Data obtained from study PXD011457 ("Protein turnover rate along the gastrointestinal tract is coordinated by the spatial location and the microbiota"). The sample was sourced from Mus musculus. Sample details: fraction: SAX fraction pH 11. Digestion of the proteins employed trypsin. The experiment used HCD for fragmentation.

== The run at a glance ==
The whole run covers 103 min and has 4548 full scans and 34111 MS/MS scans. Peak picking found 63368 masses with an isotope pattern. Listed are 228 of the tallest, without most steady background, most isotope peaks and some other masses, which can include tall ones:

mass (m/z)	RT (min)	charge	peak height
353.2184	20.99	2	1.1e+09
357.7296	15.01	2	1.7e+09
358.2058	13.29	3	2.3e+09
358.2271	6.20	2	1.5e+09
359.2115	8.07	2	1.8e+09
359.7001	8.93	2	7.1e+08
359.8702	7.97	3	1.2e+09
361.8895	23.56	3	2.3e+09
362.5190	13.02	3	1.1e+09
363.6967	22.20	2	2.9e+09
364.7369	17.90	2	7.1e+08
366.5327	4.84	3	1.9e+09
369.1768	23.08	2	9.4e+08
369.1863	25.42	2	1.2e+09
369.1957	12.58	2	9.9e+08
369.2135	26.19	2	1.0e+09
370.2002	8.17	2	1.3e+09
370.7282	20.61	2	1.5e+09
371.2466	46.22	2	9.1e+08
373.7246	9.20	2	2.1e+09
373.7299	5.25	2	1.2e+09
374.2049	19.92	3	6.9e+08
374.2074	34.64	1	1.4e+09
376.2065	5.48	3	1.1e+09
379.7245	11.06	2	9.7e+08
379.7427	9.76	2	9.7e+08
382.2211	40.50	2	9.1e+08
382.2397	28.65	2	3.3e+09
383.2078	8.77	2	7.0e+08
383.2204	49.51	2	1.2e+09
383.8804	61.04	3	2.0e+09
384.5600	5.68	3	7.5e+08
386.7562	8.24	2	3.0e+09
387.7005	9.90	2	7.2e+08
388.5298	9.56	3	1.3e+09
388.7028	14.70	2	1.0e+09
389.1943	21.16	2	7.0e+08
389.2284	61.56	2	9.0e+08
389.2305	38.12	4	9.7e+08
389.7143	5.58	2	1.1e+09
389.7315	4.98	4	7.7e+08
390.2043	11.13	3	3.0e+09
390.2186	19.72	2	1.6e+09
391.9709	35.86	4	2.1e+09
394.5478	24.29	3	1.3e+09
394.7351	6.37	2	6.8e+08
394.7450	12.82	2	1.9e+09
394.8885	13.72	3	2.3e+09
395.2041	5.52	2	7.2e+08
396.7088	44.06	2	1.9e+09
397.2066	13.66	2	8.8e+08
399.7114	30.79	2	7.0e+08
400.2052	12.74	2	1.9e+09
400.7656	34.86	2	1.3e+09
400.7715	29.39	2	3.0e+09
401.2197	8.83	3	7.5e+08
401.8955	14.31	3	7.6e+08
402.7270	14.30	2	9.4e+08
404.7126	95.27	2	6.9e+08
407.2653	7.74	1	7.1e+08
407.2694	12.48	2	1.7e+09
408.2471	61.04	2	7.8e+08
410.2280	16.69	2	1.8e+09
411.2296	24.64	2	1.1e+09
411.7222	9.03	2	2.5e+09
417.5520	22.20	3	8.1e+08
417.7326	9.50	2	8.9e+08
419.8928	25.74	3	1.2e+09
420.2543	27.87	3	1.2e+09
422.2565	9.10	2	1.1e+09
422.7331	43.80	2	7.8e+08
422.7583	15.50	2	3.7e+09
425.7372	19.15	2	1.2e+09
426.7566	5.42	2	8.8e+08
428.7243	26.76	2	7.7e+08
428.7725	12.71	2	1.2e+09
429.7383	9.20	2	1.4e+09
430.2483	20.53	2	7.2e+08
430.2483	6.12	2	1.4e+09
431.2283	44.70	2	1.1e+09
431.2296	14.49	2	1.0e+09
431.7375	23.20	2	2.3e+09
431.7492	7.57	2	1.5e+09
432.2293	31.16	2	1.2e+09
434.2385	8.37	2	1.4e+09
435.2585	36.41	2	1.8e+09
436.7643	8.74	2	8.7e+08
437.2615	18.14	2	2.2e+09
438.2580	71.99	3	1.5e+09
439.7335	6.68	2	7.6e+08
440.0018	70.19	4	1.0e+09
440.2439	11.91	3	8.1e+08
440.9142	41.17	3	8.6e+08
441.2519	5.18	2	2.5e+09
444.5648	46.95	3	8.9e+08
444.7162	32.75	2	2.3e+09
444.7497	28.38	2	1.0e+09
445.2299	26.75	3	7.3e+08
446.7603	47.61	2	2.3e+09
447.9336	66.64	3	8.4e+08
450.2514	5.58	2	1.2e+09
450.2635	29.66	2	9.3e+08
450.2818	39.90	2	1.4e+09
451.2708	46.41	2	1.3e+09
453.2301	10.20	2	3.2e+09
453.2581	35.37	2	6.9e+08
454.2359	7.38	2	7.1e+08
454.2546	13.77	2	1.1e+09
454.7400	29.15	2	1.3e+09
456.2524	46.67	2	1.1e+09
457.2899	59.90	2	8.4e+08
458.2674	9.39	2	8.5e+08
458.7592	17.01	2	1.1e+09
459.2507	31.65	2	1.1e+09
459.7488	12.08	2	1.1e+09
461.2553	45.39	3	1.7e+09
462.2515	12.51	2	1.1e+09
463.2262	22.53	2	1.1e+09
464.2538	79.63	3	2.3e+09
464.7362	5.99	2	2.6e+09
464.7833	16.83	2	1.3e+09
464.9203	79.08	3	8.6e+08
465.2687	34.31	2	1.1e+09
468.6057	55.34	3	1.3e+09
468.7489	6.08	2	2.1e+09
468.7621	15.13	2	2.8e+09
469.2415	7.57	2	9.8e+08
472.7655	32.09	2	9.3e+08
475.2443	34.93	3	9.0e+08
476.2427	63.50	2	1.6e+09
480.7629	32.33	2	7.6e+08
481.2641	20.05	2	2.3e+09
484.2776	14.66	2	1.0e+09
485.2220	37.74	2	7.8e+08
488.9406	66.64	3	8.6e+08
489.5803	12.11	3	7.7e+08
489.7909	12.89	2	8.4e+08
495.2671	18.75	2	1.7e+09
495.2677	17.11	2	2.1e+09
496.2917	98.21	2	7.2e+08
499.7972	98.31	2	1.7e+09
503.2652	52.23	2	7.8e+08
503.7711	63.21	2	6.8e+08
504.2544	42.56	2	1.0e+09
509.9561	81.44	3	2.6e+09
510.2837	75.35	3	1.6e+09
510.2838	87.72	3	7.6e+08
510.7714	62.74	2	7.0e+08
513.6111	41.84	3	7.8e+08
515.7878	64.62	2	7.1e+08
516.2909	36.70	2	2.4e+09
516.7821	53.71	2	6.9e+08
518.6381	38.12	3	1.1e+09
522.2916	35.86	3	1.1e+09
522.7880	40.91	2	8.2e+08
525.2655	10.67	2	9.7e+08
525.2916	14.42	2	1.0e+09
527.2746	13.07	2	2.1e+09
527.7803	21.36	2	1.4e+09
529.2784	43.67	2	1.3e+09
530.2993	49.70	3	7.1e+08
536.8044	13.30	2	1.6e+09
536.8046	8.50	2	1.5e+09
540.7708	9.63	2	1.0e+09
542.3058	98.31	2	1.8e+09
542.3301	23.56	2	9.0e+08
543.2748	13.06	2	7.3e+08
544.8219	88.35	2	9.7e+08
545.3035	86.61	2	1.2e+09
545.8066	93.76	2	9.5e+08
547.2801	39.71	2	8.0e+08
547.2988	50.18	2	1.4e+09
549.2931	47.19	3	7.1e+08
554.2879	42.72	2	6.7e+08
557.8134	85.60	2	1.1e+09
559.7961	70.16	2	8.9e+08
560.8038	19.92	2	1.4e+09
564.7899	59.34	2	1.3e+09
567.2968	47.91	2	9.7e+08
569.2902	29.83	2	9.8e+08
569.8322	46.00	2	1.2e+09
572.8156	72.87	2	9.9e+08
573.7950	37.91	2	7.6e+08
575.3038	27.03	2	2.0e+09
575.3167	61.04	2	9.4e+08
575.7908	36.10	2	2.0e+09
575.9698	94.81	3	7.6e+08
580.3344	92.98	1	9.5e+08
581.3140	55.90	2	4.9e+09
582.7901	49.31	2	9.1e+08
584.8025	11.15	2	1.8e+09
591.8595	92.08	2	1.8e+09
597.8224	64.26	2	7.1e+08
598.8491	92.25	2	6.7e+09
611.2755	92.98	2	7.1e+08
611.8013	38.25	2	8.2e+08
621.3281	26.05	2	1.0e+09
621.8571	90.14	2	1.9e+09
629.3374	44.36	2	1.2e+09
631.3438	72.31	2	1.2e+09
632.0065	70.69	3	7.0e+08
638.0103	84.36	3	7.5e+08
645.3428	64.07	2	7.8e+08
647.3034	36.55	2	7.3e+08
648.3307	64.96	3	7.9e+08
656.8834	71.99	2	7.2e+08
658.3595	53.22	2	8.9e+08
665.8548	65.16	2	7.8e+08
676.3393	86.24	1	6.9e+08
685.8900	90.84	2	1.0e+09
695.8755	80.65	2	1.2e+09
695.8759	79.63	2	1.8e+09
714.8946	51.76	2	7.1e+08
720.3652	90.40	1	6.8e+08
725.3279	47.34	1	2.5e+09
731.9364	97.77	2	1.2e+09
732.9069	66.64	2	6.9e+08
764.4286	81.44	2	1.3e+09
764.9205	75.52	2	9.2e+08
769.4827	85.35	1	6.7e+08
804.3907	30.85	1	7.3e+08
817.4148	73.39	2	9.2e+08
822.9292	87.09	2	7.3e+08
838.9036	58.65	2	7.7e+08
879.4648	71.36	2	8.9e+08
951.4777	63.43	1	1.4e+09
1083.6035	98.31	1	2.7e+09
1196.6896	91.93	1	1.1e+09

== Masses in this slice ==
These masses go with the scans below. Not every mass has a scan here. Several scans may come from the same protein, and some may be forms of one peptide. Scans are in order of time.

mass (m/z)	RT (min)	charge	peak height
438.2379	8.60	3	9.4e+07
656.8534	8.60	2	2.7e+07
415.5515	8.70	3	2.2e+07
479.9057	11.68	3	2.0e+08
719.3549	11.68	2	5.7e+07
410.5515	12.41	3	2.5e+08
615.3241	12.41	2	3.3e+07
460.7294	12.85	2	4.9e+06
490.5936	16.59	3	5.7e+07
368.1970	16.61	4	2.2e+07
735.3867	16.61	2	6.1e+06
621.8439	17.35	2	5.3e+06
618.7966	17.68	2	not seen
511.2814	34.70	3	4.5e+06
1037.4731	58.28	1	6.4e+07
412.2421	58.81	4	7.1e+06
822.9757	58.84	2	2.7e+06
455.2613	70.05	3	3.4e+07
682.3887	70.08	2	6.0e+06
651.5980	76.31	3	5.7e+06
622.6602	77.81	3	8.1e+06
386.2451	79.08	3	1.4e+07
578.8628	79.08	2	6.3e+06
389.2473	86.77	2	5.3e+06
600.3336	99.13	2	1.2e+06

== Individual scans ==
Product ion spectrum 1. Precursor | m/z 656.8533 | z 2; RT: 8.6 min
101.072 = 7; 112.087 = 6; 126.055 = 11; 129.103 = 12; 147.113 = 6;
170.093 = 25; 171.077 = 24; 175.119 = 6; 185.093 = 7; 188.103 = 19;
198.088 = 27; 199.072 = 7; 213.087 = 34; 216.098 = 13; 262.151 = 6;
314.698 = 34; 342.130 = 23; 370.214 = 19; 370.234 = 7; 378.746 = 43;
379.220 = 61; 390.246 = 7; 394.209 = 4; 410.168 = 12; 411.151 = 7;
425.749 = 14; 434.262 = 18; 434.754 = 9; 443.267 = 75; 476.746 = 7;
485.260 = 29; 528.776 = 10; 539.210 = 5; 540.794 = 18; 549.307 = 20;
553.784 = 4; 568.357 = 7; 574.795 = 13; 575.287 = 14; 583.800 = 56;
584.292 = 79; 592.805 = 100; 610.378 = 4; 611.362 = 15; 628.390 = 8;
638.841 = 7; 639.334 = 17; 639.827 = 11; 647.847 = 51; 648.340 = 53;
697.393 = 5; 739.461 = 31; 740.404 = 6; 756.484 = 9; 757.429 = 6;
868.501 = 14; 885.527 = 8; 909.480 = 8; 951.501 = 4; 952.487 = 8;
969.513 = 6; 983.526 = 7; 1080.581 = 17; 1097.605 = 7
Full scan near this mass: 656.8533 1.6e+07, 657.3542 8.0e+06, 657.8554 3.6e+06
Proposed sequence: QSPDEPLRSRK 99%
From: TAR DNA-binding protein 43 (Tardbp, Q921F2)
Peak annotations:
147.113	y1 +K
390.246	y3 +SR
756.484	y6 +PLR
378.746	y6++
885.527	y7 +E
443.267	y7++
1097.605	y9 +PD
549.307	y9++
216.098	b2 +QS
583.800	b10++
129.103	y1-H2O
739.461	y6-NH3
370.234	y6-NH3++
868.501	y7-NH3
434.262	y7-H2O++
434.754	y7-NH3++
983.526	y8-NH3
1080.581	y9-NH3
540.794	y9-NH3++
198.088	b2-H2O
199.072	b2-NH3
410.168	b4-H2O
411.151	b4-NH3
539.210	b5-H2O
574.795	b10-H2O++
575.287	b10-NH3++
101.072	a1
188.103	a2
647.847	precursor-H2O++
648.340	precursor-NH3++
185.093	internal SP
213.087	internal PD
342.130	internal PDE
610.378	internal PLRSR
112.087	R-NH3 immonium

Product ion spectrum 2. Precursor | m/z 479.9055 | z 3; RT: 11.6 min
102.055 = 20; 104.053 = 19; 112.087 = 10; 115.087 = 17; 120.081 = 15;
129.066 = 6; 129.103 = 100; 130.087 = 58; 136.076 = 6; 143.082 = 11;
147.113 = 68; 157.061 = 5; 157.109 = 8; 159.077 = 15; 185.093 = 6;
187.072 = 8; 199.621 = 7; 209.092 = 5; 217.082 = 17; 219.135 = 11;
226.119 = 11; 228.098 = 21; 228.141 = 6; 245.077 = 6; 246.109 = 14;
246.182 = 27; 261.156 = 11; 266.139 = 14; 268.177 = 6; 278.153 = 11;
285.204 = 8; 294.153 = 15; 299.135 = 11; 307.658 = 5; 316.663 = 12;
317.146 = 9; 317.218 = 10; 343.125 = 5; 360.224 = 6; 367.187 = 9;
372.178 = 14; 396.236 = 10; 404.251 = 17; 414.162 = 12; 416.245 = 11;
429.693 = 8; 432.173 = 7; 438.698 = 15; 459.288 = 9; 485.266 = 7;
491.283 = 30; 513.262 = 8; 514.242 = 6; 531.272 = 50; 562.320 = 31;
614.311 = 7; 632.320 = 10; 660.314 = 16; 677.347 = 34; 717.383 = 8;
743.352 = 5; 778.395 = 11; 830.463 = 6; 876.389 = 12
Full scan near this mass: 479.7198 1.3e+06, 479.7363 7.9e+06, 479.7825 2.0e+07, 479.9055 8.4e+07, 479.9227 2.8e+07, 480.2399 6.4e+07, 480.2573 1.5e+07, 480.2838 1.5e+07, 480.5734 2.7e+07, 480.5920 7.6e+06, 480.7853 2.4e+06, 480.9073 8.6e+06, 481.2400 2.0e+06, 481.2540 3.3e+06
Proposed sequence: RKMDETDASSAVK 99%
From: TAR DNA-binding protein 43 (Tardbp, Q921F2)
Peak annotations:
147.113	y1 +K
246.182	y2 +V
317.218	y3 +A
404.251	y4 +S
491.283	y5 +S
562.320	y6 +A
677.347	y7 +D
778.395	y8 +T
285.204	b2 +RK
416.245	b3 +M
531.272	b4 +D
266.139	b4++
660.314	b5 +E
876.389	b7 +TD
438.698	b7++
129.103	y1-H2O
130.087	y1-NH3
268.177	b2-NH3
199.621	b3-H2O++
513.262	b4-H2O
514.242	b4-NH3
743.352	b6-H2O
372.178	b6-H2O++
429.693	b7-H2O++
632.320	a5
159.077	internal AS
187.072	internal DA
217.082	internal TD
228.098	internal ASS-H2O
245.077	internal DE
246.109	internal ASS
317.146	internal ASSA
102.055	E immonium
104.053	M immonium
112.087	R-NH3 immonium

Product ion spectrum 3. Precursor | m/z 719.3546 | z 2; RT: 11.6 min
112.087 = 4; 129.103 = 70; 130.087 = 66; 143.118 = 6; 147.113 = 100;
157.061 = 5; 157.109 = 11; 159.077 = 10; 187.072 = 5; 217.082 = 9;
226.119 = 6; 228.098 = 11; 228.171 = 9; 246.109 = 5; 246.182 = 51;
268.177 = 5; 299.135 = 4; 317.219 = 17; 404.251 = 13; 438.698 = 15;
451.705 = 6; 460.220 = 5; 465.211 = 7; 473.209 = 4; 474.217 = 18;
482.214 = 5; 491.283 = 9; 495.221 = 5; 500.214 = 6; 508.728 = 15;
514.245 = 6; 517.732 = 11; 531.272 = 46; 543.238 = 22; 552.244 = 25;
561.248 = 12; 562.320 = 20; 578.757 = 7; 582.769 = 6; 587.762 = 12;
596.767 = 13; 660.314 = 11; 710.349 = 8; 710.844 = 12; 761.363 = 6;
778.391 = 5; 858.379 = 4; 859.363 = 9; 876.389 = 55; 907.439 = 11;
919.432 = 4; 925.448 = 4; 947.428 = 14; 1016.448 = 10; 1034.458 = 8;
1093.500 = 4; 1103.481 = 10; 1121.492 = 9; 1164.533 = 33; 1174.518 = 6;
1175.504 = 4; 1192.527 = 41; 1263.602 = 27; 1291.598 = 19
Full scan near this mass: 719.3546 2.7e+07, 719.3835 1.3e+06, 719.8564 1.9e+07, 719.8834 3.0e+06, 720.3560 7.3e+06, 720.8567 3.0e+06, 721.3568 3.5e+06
Same neutral mass as scan 2, at another charge and at about the same time. Shared peaks include that scan's b7++, y1, y2, y3, y4, y5, y6 and y8.
Proposed sequence: RKMDETDASSAVK 99%
From: TAR DNA-binding protein 43 (Tardbp, Q921F2)
Peak annotations:
147.113	y1 +K
246.182	y2 +V
317.219	y3 +A
404.251	y4 +S
491.283	y5 +S
562.320	y6 +A
778.391	y8 +TD
907.439	y9 +E
531.272	b4
660.314	b5 +E
761.363	b6 +T
876.389	b7 +D
438.698	b7++
947.428	b8 +A
474.217	b8++
1034.458	b9 +S
517.732	b9++
1121.492	b10 +S
561.248	b10++
1192.527	b11 +A
596.767	b11++
1291.598	b12 +V
129.103	y1-H2O
130.087	y1-NH3
228.171	y2-H2O
268.177	b2-NH3
514.245	b4-NH3
858.379	b7-H2O
859.363	b7-NH3
465.211	b8-H2O++
1016.448	b9-H2O
508.728	b9-H2O++
1103.481	b10-H2O
552.244	b10-H2O++
1174.518	b11-H2O
1175.504	b11-NH3
587.762	b11-H2O++
919.432	a8
1093.500	a10
1164.533	a11
1263.602	a12
710.349	precursor-H2O++
710.844	precursor-NH3++
159.077	internal AS
187.072	internal DA
217.082	internal TD
228.098	internal ASS-H2O
246.109	internal ASS
112.087	R-NH3 immonium

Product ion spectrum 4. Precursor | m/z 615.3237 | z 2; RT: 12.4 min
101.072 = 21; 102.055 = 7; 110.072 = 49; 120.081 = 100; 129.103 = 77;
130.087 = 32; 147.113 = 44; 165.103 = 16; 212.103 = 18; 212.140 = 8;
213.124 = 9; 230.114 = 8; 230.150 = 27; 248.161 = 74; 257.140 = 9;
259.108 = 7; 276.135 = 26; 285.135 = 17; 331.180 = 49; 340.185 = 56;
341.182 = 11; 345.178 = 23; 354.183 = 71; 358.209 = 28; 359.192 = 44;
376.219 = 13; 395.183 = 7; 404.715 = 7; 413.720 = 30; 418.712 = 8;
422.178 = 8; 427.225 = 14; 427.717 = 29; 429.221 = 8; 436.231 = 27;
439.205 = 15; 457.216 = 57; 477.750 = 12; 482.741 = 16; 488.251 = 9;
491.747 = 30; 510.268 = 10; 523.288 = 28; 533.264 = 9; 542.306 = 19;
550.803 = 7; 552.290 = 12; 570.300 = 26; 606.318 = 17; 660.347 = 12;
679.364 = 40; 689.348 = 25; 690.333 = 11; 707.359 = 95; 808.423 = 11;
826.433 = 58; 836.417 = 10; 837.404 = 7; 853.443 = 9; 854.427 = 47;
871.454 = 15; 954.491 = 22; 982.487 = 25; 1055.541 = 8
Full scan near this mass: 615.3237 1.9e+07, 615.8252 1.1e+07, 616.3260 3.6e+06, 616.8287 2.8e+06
Proposed sequence: EGNRIHFQTK 99%
From: Peroxisomal multifunctional enzyme type 2 (Hsd17b4, P51660)
Peak annotations:
147.113	y1 +K
248.161	y2 +T
376.219	y3 +Q
523.288	y4 +F
660.347	y5 +H
550.803	y9++
457.216	b4
570.300	b5 +I
707.359	b6 +H
354.183	b6++
854.427	b7 +F
427.717	b7++
982.487	b8 +Q
491.747	b8++
129.103	y1-H2O
130.087	y1-NH3
230.150	y2-H2O
358.209	y3-H2O
359.192	y3-NH3
439.205	b4-H2O
552.290	b5-H2O
689.348	b6-H2O
690.333	b6-NH3
345.178	b6-H2O++
836.417	b7-H2O
837.404	b7-NH3
418.712	b7-H2O++
482.741	b8-H2O++
533.264	b9-H2O++
102.055	a1
429.221	a4
542.306	a5
679.364	a6
826.433	a7
954.491	a8
606.318	precursor-H2O++
212.103	internal QT-H2O
230.114	internal QT
257.140	internal HF-CO
276.135	internal FQ
285.135	internal HF
101.072	Q immonium
110.072	H immonium
120.081	F immonium

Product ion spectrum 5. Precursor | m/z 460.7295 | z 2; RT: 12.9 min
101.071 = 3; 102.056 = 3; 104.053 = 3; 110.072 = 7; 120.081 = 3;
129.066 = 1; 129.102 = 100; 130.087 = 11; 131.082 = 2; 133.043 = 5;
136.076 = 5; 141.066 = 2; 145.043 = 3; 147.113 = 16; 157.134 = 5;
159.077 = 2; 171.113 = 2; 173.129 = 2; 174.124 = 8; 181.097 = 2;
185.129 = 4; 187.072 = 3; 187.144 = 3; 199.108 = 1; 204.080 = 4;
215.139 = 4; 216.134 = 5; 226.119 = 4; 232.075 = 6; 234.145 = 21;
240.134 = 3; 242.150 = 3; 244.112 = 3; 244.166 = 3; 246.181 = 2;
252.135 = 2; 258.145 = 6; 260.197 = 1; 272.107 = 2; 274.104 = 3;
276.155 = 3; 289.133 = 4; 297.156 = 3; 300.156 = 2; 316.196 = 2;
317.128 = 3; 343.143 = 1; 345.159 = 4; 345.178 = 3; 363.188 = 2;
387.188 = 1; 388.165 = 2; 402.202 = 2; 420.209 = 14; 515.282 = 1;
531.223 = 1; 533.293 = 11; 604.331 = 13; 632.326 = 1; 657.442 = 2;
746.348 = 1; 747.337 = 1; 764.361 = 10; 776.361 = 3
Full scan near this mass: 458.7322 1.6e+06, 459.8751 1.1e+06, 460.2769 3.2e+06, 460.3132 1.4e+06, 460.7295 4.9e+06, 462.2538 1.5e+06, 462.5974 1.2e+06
Proposed sequence: [+57.0215]-VC[+57.0215]ALGESK 90%
From: WD repeat-containing protein 1 (Wdr1, O88342)
Peak annotations:
147.113	y1 +K
234.145	y2 +S
363.188	y3 +E
420.209	y4 +G
533.293	y5 +L
604.331	y6 +A
764.361	y7 +C[+57.0215]
317.128	b2 +[+57.0215]-VC[+57.0215]
388.165	b3 +A
130.087	y1-NH3
216.134	y2-H2O
345.178	y3-H2O
402.202	y4-H2O
515.282	y5-H2O
258.145	y5-H2O++
746.348	y7-H2O
747.337	y7-NH3
129.102	a1
289.133	a2
157.134	internal AL-CO
159.077	internal GE-CO
171.113	internal LG
185.129	internal AL
187.072	internal GE
204.080	internal C[+57.0215]A-CO
232.075	internal C[+57.0215]A
242.150	internal ALG
274.104	internal GES
300.156	internal LGE
345.159	internal C[+57.0215]AL
387.188	internal LGES
102.056	E immonium
133.043	C(cam) immonium

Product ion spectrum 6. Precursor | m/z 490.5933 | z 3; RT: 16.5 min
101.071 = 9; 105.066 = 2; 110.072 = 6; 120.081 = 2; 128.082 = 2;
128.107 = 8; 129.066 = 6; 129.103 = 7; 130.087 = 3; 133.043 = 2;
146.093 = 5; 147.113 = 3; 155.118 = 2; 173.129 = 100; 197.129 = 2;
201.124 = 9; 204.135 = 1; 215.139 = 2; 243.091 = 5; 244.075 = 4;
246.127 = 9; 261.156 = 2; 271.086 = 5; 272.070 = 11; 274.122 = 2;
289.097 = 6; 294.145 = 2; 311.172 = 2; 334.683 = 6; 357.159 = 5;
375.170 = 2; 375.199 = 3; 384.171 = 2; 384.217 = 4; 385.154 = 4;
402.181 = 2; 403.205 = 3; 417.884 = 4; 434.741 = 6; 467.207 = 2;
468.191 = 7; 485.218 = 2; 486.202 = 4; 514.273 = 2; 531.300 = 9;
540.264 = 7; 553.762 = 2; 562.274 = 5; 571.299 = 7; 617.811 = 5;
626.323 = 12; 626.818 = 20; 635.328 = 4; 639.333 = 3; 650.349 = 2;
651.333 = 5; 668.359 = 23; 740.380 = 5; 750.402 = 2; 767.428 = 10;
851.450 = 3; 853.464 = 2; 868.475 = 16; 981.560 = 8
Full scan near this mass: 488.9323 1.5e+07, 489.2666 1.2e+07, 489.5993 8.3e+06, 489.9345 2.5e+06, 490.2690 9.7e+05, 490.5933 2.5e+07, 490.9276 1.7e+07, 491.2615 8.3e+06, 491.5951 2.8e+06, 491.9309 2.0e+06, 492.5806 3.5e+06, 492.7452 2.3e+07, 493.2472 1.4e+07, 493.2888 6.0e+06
Proposed sequence: SIQC[+57.0215]LTVHRNGGK 99%
From: WD repeat-containing protein 1 (Wdr1, O88342)
Peak annotations:
147.113	y1 +K
204.135	y2 +G
261.156	y3 +G
375.199	y4 +N
531.300	y5 +R
668.359	y6 +H
334.683	y6++
767.428	y7 +V
384.217	y7++
868.475	y8 +T
434.741	y8++
981.560	y9 +L
571.299	y10++ +C[+57.0215]
635.328	y11++ +Q
201.124	b2 +SI
129.103	y1-H2O
130.087	y1-NH3
514.273	y5-NH3
651.333	y6-NH3
750.402	y7-NH3
851.450	y8-NH3
626.323	y11-H2O++
626.818	y11-NH3++
311.172	b3-H2O
173.129	a2
197.129	internal LT-H2O
215.139	internal LT
246.127	internal C[+57.0215]L-CO
274.122	internal C[+57.0215]L
289.097	internal QC[+57.0215]
357.159	internal C[+57.0215]LT-H2O
375.170	internal C[+57.0215]LT
402.181	internal IQC[+57.0215]
101.071	Q immonium
110.072	H immonium
133.043	C(cam) immonium

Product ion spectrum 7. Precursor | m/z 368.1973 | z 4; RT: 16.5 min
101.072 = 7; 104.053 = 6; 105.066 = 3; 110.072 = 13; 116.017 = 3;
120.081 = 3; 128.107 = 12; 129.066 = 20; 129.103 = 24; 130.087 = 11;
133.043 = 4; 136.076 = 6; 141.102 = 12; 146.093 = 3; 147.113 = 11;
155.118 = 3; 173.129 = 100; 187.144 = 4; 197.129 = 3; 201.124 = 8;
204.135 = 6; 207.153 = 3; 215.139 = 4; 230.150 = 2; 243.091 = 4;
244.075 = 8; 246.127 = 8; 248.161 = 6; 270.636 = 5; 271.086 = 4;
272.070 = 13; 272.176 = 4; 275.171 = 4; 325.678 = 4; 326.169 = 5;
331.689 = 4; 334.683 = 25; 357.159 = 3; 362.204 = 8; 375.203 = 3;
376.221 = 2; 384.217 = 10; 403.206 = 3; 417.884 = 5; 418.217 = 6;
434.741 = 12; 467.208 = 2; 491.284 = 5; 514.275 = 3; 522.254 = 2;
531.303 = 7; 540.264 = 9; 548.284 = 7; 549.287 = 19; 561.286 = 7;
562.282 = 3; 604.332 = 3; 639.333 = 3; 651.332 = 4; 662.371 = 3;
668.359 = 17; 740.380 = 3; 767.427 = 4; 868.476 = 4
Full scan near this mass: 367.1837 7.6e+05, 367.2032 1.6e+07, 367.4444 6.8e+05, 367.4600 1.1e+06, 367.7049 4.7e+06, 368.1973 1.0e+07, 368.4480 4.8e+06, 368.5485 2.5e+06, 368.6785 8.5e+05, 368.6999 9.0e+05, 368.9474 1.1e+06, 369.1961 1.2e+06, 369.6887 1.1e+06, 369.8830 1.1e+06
The same neutral mass as scan 6, at another charge and at about the same time. The peaks in common include that scan's y4, y5, y6, y6++, y7, y7++, y8 and y8++.
Proposed sequence: SIQC[+57.0215]LTVHRNGGK 99%
From: WD repeat-containing protein 1 (Wdr1, O88342)
Peak annotations:
147.113	y1 +K
204.135	y2 +G
375.203	y4 +NG
531.303	y5 +R
668.359	y6 +H
334.683	y6++
767.427	y7 +V
384.217	y7++
868.476	y8 +T
434.741	y8++
491.284	y9++ +L
201.124	b2 +SI
129.103	y1-H2O
130.087	y1-NH3
514.275	y5-NH3
651.332	y6-NH3
326.169	y6-NH3++
173.129	a2
187.144	internal LT-CO
197.129	internal LT-H2O
215.139	internal LT
101.072	Q immonium
110.072	H immonium
133.043	C(cam) immonium

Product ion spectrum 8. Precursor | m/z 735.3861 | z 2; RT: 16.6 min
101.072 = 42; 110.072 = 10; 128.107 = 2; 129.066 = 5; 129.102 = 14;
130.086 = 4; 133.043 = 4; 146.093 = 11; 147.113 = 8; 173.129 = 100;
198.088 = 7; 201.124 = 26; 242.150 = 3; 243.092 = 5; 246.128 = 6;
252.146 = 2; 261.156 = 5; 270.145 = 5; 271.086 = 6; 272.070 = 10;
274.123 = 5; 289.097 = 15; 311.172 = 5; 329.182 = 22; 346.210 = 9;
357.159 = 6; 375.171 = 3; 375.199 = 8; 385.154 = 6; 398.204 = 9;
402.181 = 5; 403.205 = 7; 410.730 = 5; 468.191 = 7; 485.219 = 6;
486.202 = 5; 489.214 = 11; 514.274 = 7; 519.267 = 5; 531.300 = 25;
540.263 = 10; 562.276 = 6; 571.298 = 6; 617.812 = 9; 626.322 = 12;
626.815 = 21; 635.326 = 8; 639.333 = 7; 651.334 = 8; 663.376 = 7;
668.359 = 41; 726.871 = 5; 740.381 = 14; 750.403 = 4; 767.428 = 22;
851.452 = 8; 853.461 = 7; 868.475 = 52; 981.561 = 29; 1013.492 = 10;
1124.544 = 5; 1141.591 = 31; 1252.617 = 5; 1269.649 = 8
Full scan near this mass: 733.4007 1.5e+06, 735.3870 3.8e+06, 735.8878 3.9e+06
Same neutral mass as scan 6, in a different charge state and at about the same time. Recurring here: scan 6's y4, y5, y6, y7, y8, y9, y10++ and y11++.
Proposed sequence: SIQC[+57.0215]LTVHRNGGK 99%
From: WD repeat-containing protein 1 (Wdr1, O88342)
Peak annotations:
147.113	y1 +K
261.156	y3 +GG
375.199	y4 +N
531.300	y5 +R
668.359	y6 +H
767.428	y7 +V
868.475	y8 +T
981.561	y9 +L
1141.591	y10 +C[+57.0215]
571.298	y10++
1269.649	y11 +Q
635.326	y11++
201.124	b2 +SI
329.182	b3 +Q
489.214	b4 +C[+57.0215]
129.102	y1-H2O
130.086	y1-NH3
514.274	y5-NH3
651.334	y6-NH3
750.403	y7-NH3
851.452	y8-NH3
1252.617	y11-NH3
626.322	y11-H2O++
626.815	y11-NH3++
311.172	b3-H2O
173.129	a2
726.871	precursor-NH3++
242.150	internal IQ
246.128	internal C[+57.0215]L-CO
274.123	internal C[+57.0215]L
289.097	internal QC[+57.0215]
357.159	internal C[+57.0215]LT-H2O
375.171	internal C[+57.0215]LT
402.181	internal IQC[+57.0215]
101.072	Q immonium
110.072	H immonium
133.043	C(cam) immonium

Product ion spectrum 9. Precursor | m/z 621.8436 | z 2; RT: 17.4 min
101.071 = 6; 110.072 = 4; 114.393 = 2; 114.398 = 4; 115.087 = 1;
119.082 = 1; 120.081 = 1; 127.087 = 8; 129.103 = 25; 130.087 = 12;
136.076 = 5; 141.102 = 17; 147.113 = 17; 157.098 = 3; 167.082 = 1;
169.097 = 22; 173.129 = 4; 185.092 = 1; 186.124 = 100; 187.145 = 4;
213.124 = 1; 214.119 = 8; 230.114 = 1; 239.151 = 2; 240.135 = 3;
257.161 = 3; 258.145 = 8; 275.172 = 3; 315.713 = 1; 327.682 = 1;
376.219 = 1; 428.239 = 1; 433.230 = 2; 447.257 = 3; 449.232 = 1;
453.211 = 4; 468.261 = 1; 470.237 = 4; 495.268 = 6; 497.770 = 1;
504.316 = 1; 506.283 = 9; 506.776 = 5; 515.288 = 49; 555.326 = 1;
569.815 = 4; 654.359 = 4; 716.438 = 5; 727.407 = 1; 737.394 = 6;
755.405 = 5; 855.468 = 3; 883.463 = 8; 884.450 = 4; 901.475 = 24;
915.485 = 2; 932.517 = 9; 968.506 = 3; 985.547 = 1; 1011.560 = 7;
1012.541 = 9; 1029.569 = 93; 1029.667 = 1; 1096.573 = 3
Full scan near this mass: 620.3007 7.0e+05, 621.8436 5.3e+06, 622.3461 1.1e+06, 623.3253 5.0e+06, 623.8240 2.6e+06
Proposed sequence: NVPSERIATQK 99%
From: Poly(A) RNA polymerase, mitochondrial (Mtpap, Q9D0D3)
Peak annotations:
147.113	y1 +K
275.172	y2 +Q
376.219	y3 +T
447.257	y4 +A
716.438	y6 +RI
932.517	y8 +SE
1029.569	y9 +P
515.288	y9++
214.119	b2 +NV
1096.573	b10
129.103	y1-H2O
130.087	y1-NH3
257.161	y2-H2O
258.145	y2-NH3
915.485	y8-NH3
1011.560	y9-H2O
1012.541	y9-NH3
506.283	y9-H2O++
506.776	y9-NH3++
186.124	a2
157.098	internal PS-CO
167.082	internal PS-H2O
185.092	internal PS
230.114	internal TQ
470.237	internal PSER
654.359	internal PSERIA
101.071	Q immonium

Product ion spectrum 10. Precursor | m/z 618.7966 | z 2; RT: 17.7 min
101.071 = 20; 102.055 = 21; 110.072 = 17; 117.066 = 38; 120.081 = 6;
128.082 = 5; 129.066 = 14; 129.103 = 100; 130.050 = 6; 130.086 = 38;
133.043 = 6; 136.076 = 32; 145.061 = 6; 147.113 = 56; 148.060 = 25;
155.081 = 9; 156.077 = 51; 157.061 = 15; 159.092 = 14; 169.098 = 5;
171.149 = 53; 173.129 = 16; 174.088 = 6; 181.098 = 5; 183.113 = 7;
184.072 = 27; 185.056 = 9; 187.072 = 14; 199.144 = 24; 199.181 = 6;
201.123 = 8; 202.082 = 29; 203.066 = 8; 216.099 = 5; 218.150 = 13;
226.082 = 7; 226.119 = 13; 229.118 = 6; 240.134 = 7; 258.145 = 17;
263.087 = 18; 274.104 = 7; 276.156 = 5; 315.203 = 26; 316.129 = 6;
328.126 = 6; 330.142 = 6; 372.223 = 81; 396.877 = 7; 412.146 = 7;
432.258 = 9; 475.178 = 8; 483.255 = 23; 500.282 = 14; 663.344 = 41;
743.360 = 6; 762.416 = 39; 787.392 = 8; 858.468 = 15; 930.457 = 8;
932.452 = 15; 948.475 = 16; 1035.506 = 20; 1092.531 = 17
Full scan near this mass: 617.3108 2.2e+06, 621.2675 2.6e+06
Proposed sequence: [+57.0215]-SGSGEVYQGPAK 90%
From: Peroxisomal multifunctional enzyme type 2 (Hsd17b4, P51660)
Peak annotations:
147.113	y1 +K
218.150	y2 +A
315.203	y3 +P
372.223	y4 +G
500.282	y5 +Q
663.344	y6 +Y
762.416	y7 +V
948.475	y9 +GE
1035.506	y10 +S
1092.531	y11 +G
145.061	b1 +[+57.0215]-S
202.082	b2 +G
475.178	b5 +SGE
129.103	y1-H2O
130.086	y1-NH3
201.123	y2-NH3
483.255	y5-NH3
930.457	y9-H2O
184.072	b2-H2O
328.126	b4-H2O
117.066	a1
174.088	a2
155.081	internal GP
169.098	internal PA
187.072	internal GE
226.119	internal GPA
229.118	internal EV
274.104	internal SGE
101.071	Q immonium
102.055	E immonium
136.076	Y immonium

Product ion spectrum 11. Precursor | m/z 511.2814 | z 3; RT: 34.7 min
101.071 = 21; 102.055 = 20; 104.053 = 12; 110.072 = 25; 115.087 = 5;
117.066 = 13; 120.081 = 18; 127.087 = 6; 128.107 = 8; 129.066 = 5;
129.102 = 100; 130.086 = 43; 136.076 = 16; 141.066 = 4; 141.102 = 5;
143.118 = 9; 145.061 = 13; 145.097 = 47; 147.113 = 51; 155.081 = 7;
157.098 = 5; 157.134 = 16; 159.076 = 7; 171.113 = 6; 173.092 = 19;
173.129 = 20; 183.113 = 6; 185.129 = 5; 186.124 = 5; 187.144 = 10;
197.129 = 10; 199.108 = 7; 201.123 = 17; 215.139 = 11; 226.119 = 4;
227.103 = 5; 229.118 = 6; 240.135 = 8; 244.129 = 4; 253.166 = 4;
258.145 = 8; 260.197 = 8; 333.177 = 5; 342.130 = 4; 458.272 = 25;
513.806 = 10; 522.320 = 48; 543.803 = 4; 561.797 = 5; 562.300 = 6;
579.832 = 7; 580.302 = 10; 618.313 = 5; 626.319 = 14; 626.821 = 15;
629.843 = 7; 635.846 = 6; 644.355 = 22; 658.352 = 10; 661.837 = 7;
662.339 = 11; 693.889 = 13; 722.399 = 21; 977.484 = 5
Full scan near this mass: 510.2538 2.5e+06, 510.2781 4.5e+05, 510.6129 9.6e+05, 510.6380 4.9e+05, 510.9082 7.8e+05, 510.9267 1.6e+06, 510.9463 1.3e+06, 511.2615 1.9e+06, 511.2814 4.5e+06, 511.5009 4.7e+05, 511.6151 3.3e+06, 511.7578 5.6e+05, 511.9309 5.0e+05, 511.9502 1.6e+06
Proposed sequence: SGVEDLRTERLQK with an M+1 precursor 99%
From: EH domain-binding protein 1 (Ehbp1, Q69ZW3)
Peak annotations:
147.113	y1 +K
522.320	y8++
579.832	y9++ +D
644.355	y10++ +E
693.889	y11++ +V
722.399	y12++ +G
145.061	b2 +SG
244.129	b3 +V
129.102	y1-H2O
130.086	y1-NH3
258.145	y2-NH3
513.806	y8-NH3++
635.846	y10-NH3++
226.119	b3-H2O
117.066	a2
101.071	Q immonium
102.055	E immonium

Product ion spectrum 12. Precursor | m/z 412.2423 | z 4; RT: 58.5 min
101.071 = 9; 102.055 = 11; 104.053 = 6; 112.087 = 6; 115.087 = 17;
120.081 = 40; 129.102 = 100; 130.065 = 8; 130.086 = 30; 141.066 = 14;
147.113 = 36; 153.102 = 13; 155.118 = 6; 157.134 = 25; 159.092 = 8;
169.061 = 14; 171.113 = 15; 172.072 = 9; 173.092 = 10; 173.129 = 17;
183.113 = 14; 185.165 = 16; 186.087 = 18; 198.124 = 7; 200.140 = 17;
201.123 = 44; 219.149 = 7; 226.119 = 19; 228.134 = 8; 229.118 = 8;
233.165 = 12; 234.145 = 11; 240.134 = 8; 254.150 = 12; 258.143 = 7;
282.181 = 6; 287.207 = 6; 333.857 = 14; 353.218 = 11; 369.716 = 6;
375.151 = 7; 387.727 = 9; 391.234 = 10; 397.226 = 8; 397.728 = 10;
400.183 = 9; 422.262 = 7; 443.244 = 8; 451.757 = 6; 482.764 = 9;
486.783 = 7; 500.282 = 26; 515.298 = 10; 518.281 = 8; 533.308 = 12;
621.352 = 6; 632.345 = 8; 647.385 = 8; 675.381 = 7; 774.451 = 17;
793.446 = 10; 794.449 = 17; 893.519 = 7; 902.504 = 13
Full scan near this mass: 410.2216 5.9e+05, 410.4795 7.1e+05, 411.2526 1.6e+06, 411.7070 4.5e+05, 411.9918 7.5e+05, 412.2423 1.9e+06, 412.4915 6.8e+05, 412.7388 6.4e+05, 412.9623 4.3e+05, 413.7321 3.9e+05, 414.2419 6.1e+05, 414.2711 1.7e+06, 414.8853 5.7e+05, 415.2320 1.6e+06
Proposed sequence: KVFASLPQVERGVSK with an M+1 precursor 99%
From: WD repeat-containing protein 1 (Wdr1, O88342)
Peak annotations:
147.113	y1 +K
234.145	y2 +S
675.381	y6
774.451	y7 +V
387.727	y7++
902.504	y8 +Q
451.757	y8++
500.282	y9++ +P
333.857	y9+++
533.308	b5
129.102	y1-H2O
130.086	y1-NH3
443.244	y8-NH3++
515.298	b5-H2O
101.071	Q immonium
102.055	E immonium
112.087	R-NH3 immonium
120.081	F immonium

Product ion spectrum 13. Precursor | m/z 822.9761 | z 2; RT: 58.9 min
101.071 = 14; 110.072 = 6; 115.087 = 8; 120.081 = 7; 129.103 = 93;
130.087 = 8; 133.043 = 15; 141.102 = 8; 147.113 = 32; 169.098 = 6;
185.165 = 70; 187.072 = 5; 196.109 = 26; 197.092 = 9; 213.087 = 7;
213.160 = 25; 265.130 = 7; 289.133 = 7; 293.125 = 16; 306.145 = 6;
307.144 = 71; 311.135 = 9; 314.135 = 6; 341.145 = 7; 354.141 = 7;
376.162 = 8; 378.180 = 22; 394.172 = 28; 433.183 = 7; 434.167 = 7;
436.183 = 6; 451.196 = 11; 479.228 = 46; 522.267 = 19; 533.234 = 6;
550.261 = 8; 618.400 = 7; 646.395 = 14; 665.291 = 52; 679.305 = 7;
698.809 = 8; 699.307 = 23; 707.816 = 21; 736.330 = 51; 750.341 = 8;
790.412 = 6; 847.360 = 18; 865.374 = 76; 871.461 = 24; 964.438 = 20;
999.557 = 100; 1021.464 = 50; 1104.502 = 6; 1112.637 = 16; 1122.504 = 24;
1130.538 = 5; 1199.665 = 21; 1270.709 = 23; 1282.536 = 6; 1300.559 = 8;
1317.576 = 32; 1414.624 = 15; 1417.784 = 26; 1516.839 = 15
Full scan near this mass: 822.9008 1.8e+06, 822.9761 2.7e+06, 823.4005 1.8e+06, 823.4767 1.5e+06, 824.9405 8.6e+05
Proposed sequence: KVFASLPQVERGVSK 99%
From: WD repeat-containing protein 1 (Wdr1, O88342)
Peak annotations:
147.113	y1 +K
999.557	y9
1112.637	y10 +L
1199.665	y11 +S
1270.709	y12 +A
1417.784	y13 +F
1516.839	y14 +V
646.395	b6
129.103	y1-H2O
130.087	y1-NH3
618.400	a6
101.071	Q immonium
120.081	F immonium

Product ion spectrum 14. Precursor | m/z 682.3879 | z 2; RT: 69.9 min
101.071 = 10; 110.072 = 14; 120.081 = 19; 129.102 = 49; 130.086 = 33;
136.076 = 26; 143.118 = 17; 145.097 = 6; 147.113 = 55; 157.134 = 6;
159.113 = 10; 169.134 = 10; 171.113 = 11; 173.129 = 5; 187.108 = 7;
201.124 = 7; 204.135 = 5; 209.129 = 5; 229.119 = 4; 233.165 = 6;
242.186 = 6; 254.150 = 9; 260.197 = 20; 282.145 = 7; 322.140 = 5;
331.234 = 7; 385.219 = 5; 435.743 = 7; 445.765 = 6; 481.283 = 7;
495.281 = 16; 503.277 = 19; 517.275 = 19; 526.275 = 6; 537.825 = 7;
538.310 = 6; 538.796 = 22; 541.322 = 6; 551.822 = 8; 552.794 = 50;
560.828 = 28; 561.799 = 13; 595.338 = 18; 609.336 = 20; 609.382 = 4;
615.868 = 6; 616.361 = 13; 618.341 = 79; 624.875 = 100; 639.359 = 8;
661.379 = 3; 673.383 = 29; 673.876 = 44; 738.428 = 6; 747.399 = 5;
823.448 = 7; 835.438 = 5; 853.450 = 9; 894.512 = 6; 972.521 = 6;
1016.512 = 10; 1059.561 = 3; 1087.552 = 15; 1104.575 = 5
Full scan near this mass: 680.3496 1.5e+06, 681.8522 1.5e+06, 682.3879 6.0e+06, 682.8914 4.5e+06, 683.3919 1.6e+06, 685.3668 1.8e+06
Proposed sequence: DLRREISYAIK 99%
From: Dynamin-2 (Dnm2, P39054)
Peak annotations:
147.113	y1 +K
260.197	y2 +I
331.234	y3 +A
624.875	y10++
229.119	b2 +DL
385.219	b3 +R
541.322	b4 +R
435.743	b7++ +EIS
517.275	b8++ +Y
1104.575	b9 +A
552.794	b9++
609.336	b10++ +I
129.102	y1-H2O
130.086	y1-NH3
242.186	y2-H2O
615.868	y10-H2O++
616.361	y10-NH3++
853.450	b7-NH3
1016.512	b8-NH3
1087.552	b9-NH3
201.124	a2
673.383	precursor-H2O++
673.876	precursor-NH3++
322.140	internal SYA
136.076	Y immonium

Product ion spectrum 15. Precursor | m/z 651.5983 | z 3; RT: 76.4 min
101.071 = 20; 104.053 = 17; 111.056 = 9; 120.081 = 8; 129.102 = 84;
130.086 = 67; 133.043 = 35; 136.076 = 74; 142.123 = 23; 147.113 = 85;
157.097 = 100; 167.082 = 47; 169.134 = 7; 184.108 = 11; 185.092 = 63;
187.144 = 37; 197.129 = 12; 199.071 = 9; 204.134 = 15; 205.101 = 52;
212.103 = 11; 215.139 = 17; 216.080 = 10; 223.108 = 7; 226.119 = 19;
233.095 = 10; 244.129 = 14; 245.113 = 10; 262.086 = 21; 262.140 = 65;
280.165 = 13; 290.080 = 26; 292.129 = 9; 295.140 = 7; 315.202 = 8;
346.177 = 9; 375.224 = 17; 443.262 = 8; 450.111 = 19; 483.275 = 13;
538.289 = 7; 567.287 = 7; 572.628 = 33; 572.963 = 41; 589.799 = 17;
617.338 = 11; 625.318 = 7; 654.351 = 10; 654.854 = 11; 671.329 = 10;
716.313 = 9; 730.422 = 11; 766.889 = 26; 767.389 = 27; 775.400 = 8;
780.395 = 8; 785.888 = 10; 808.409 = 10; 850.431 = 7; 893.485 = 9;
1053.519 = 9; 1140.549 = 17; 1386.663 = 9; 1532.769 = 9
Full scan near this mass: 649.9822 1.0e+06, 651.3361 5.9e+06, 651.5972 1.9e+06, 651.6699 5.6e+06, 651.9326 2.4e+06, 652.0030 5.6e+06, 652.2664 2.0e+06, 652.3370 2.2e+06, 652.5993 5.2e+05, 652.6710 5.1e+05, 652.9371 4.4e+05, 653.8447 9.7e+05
Proposed sequence: TMC[+57.0215]EC[+57.0215]MSC[+57.0215]YLREQGK 99%
From: Cullin-3 (Cul3, Q9JLV5)
Peak annotations:
147.113	y1 +K
204.134	y2 +G
617.338	y5 +REQ
730.422	y6 +L
893.485	y7 +Y
1053.519	y8 +C[+57.0215]
1140.549	y9 +S
716.313	y11++ +C[+57.0215]M
233.095	b2 +TM
129.102	y1-H2O
130.086	y1-NH3
205.101	a2
450.111	internal C[+57.0215]EC[+57.0215]
101.071	Q immonium
104.053	M immonium
133.043	C(cam) immonium
136.076	Y immonium

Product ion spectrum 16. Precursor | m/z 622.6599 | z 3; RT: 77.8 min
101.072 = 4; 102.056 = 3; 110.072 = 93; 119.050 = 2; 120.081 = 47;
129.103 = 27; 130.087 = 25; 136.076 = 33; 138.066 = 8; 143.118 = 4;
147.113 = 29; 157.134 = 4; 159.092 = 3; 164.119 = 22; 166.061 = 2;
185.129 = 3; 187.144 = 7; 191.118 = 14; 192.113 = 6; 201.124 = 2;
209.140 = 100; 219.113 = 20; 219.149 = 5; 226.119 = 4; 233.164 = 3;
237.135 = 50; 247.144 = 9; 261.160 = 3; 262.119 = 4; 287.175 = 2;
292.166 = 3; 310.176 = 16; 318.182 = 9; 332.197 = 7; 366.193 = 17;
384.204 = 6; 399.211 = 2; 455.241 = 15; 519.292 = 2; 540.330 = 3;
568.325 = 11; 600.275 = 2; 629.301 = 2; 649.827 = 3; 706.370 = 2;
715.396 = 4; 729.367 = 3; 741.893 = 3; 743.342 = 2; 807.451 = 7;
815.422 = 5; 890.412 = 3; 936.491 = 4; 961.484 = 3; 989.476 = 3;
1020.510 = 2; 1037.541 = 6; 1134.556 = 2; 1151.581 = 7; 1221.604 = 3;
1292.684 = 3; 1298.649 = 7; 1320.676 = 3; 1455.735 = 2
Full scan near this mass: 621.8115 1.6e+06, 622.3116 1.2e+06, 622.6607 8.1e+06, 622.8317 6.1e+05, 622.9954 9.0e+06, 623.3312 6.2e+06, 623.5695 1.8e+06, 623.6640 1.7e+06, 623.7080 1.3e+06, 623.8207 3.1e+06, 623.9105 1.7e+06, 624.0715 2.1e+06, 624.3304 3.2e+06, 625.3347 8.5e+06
Proposed sequence: HVFAIFNTEQRNVYK 80%; HVFALFNTEQRNVYK 20%
From: Dynamin-2 (Dnm2, P39054) (or a close relative)
Peak annotations under the best match:
147.113	y1 +K
310.176	y2 +Y
807.451	y6
936.491	y7 +E
1037.541	y8 +T
1151.581	y9 +N
1298.649	y10 +F
649.827	y10++
706.370	y11++ +I
741.893	y12++ +A
815.422	y13++ +F
237.135	b2 +HV
384.204	b3 +F
455.241	b4 +A
568.325	b5 +I
715.396	b6 +F
729.367	b12++
129.103	y1-H2O
130.087	y1-NH3
292.166	y2-H2O
1020.510	y8-NH3
1134.556	y9-NH3
366.193	b3-H2O
209.140	a2
540.330	a5
157.134	internal AI-CO
185.129	internal AI
191.118	internal FA-CO
219.113	internal FA
219.149	internal VF-CO
233.164	internal IF-CO
247.144	internal VF
261.160	internal IF
262.119	internal FN
318.182	internal VFA
332.197	internal FAI
399.211	internal QRN
101.072	Q immonium
102.056	E immonium
110.072	H immonium
120.081	F immonium
136.076	Y immonium

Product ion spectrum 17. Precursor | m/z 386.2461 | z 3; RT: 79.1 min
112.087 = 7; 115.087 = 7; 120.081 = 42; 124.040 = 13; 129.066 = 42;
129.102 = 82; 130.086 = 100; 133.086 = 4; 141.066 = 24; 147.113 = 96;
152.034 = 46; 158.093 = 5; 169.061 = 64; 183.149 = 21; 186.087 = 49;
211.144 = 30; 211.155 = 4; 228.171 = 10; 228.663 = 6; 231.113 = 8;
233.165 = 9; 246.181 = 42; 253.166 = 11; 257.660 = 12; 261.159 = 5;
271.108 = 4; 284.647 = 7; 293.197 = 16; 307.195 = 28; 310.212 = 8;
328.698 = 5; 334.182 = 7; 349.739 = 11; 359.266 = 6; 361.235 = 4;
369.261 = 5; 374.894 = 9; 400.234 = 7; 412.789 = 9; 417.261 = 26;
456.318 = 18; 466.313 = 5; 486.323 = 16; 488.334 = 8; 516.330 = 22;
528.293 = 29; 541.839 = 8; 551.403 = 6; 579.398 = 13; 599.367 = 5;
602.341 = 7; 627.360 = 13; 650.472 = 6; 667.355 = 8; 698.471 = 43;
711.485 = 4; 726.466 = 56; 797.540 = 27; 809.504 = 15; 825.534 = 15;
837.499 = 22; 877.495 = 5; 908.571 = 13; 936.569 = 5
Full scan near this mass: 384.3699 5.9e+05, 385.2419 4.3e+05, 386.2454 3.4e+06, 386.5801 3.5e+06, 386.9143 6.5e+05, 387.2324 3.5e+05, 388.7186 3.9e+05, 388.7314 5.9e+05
Proposed sequence: GQFLRVPLVK 99%
From: Ribosome biogenesis protein WDR12 (Wdr12, Q9JJA4)
Peak annotations:
147.113	y1 +K
246.181	y2 +V
359.266	y3 +L
456.318	y4 +P
228.663	y4++
711.485	y6 +RV
412.789	y7++ +L
486.323	y8++ +F
186.087	b2 +GQ
602.341	b5 +FLR
129.102	y1-H2O
130.086	y1-NH3
228.171	y2-H2O
541.839	y9-NH3++
169.061	b2-NH3
158.093	a2
310.212	internal VPL
369.261	internal LRV
417.261	internal FLR
466.313	internal LRVP
516.330	internal FLRV
112.087	R-NH3 immonium
120.081	F immonium

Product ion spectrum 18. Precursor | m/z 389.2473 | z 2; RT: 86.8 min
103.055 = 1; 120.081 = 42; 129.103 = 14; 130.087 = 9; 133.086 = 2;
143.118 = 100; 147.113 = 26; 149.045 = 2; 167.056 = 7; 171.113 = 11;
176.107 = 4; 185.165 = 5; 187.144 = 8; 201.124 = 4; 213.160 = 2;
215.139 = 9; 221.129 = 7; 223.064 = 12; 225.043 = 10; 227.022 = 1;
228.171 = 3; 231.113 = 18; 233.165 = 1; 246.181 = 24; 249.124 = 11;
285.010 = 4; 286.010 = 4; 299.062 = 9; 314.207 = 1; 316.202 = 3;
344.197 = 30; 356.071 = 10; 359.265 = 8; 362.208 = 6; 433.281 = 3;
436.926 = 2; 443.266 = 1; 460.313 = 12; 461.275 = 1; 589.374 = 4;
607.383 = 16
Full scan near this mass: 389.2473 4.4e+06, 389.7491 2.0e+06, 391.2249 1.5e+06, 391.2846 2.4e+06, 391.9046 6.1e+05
Proposed sequence: GLFTLVK 99%
From: Rab GTPase-activating protein 1-like (Rabgap1l, A6H6A9)
Peak annotations:
147.113	y1 +K
246.181	y2 +V
359.265	y3 +L
460.313	y4 +T
607.383	y5 +F
171.113	b2 +GL
129.103	y1-H2O
130.087	y1-NH3
228.171	y2-H2O
589.374	y5-H2O
143.118	a2
185.165	internal LV-CO
187.144	internal TL-CO
213.160	internal LV
215.139	internal TL
221.129	internal FT-CO
231.113	internal FT-H2O
249.124	internal FT
314.207	internal TLV
344.197	internal LFT-H2O
362.208	internal LFT
461.275	internal FTLV
120.081	F immonium

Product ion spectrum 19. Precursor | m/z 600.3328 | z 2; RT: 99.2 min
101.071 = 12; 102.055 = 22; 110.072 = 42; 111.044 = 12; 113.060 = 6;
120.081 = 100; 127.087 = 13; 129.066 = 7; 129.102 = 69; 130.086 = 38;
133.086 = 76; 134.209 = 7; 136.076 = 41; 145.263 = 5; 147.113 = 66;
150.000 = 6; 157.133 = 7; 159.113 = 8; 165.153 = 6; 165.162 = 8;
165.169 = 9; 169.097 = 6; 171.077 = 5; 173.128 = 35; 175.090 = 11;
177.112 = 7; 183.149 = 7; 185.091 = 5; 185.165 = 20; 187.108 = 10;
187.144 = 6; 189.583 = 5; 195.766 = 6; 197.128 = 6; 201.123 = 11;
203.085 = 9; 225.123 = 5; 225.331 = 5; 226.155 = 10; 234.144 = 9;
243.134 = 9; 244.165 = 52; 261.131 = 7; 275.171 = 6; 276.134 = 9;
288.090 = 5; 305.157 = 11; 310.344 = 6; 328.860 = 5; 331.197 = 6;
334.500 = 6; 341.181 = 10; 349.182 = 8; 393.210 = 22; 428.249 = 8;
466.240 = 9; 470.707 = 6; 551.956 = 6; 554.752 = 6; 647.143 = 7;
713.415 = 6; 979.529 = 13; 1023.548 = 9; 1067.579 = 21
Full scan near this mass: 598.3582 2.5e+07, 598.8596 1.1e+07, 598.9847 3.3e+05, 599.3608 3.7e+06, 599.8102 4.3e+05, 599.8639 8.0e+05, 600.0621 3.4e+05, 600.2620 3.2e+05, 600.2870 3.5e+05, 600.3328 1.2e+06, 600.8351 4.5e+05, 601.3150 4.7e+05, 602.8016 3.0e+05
Proposed sequence: unassigned

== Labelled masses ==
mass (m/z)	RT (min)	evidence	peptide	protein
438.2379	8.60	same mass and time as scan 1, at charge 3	QSPDEPLRSRK	Tardbp
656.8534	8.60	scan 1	QSPDEPLRSRK	Tardbp
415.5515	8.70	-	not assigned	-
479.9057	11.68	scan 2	RKMDETDASSAVK	Tardbp
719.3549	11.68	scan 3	RKMDETDASSAVK	Tardbp
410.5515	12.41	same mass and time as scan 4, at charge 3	EGNRIHFQTK	Hsd17b4
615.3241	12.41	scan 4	EGNRIHFQTK	Hsd17b4
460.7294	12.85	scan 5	[+57.0215]-VC[+57.0215]ALGESK	Wdr1
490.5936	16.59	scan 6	SIQC[+57.0215]LTVHRNGGK	Wdr1
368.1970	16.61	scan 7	SIQC[+57.0215]LTVHRNGGK	Wdr1
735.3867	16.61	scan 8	SIQC[+57.0215]LTVHRNGGK	Wdr1
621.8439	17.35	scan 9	NVPSERIATQK	Mtpap
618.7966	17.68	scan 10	[+57.0215]-SGSGEVYQGPAK	Hsd17b4
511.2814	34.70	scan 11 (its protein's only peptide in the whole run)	SGVEDLRTERLQK with an M+1 precursor	Ehbp1 (rests on one peptide)
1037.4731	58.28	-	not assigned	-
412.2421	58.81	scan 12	KVFASLPQVERGVSK with an M+1 precursor	Wdr1
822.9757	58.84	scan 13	KVFASLPQVERGVSK	Wdr1
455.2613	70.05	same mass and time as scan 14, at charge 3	DLRREISYAIK	Dnm2
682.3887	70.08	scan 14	DLRREISYAIK	Dnm2
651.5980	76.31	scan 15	TMC[+57.0215]EC[+57.0215]MSC[+57.0215]YLREQGK	Cul3
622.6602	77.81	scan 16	HVFAIFNTEQRNVYK (I or L uncertain)	Dnm2 (or a close relative)
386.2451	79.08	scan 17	GQFLRVPLVK	Wdr12
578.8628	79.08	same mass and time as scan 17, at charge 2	GQFLRVPLVK	Wdr12
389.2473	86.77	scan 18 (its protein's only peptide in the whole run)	GLFTLVK	Rabgap1l (rests on one peptide)
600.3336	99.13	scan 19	not assigned	-

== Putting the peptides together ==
- Scans 1, 2 and 3: 2 peptides of TAR DNA-binding protein 43 (Tardbp, Q921F2). These scans cover residues 83-95 and 182-192 of its 414 residues.
- Scans 4 and 10: 2 peptides of Peroxisomal multifunctional enzyme type 2 (Hsd17b4, P51660). These scans cover residues 579-588 and 669-680 of its 735 residues.
- Scans 5, 6, 7, 8, 12 and 13: 3 peptides of WD repeat-containing protein 1 (Wdr1, O88342). These scans cover residues 7-21, 224-231 and 322-334 of its 606 residues.
- Scans 14 and 16: 2 peptides of Dynamin-2 (Dnm2, P39054). These scans cover residues 383-393 and 584-598 of its 870 residues. 1 of the peptides could also come from a close relative.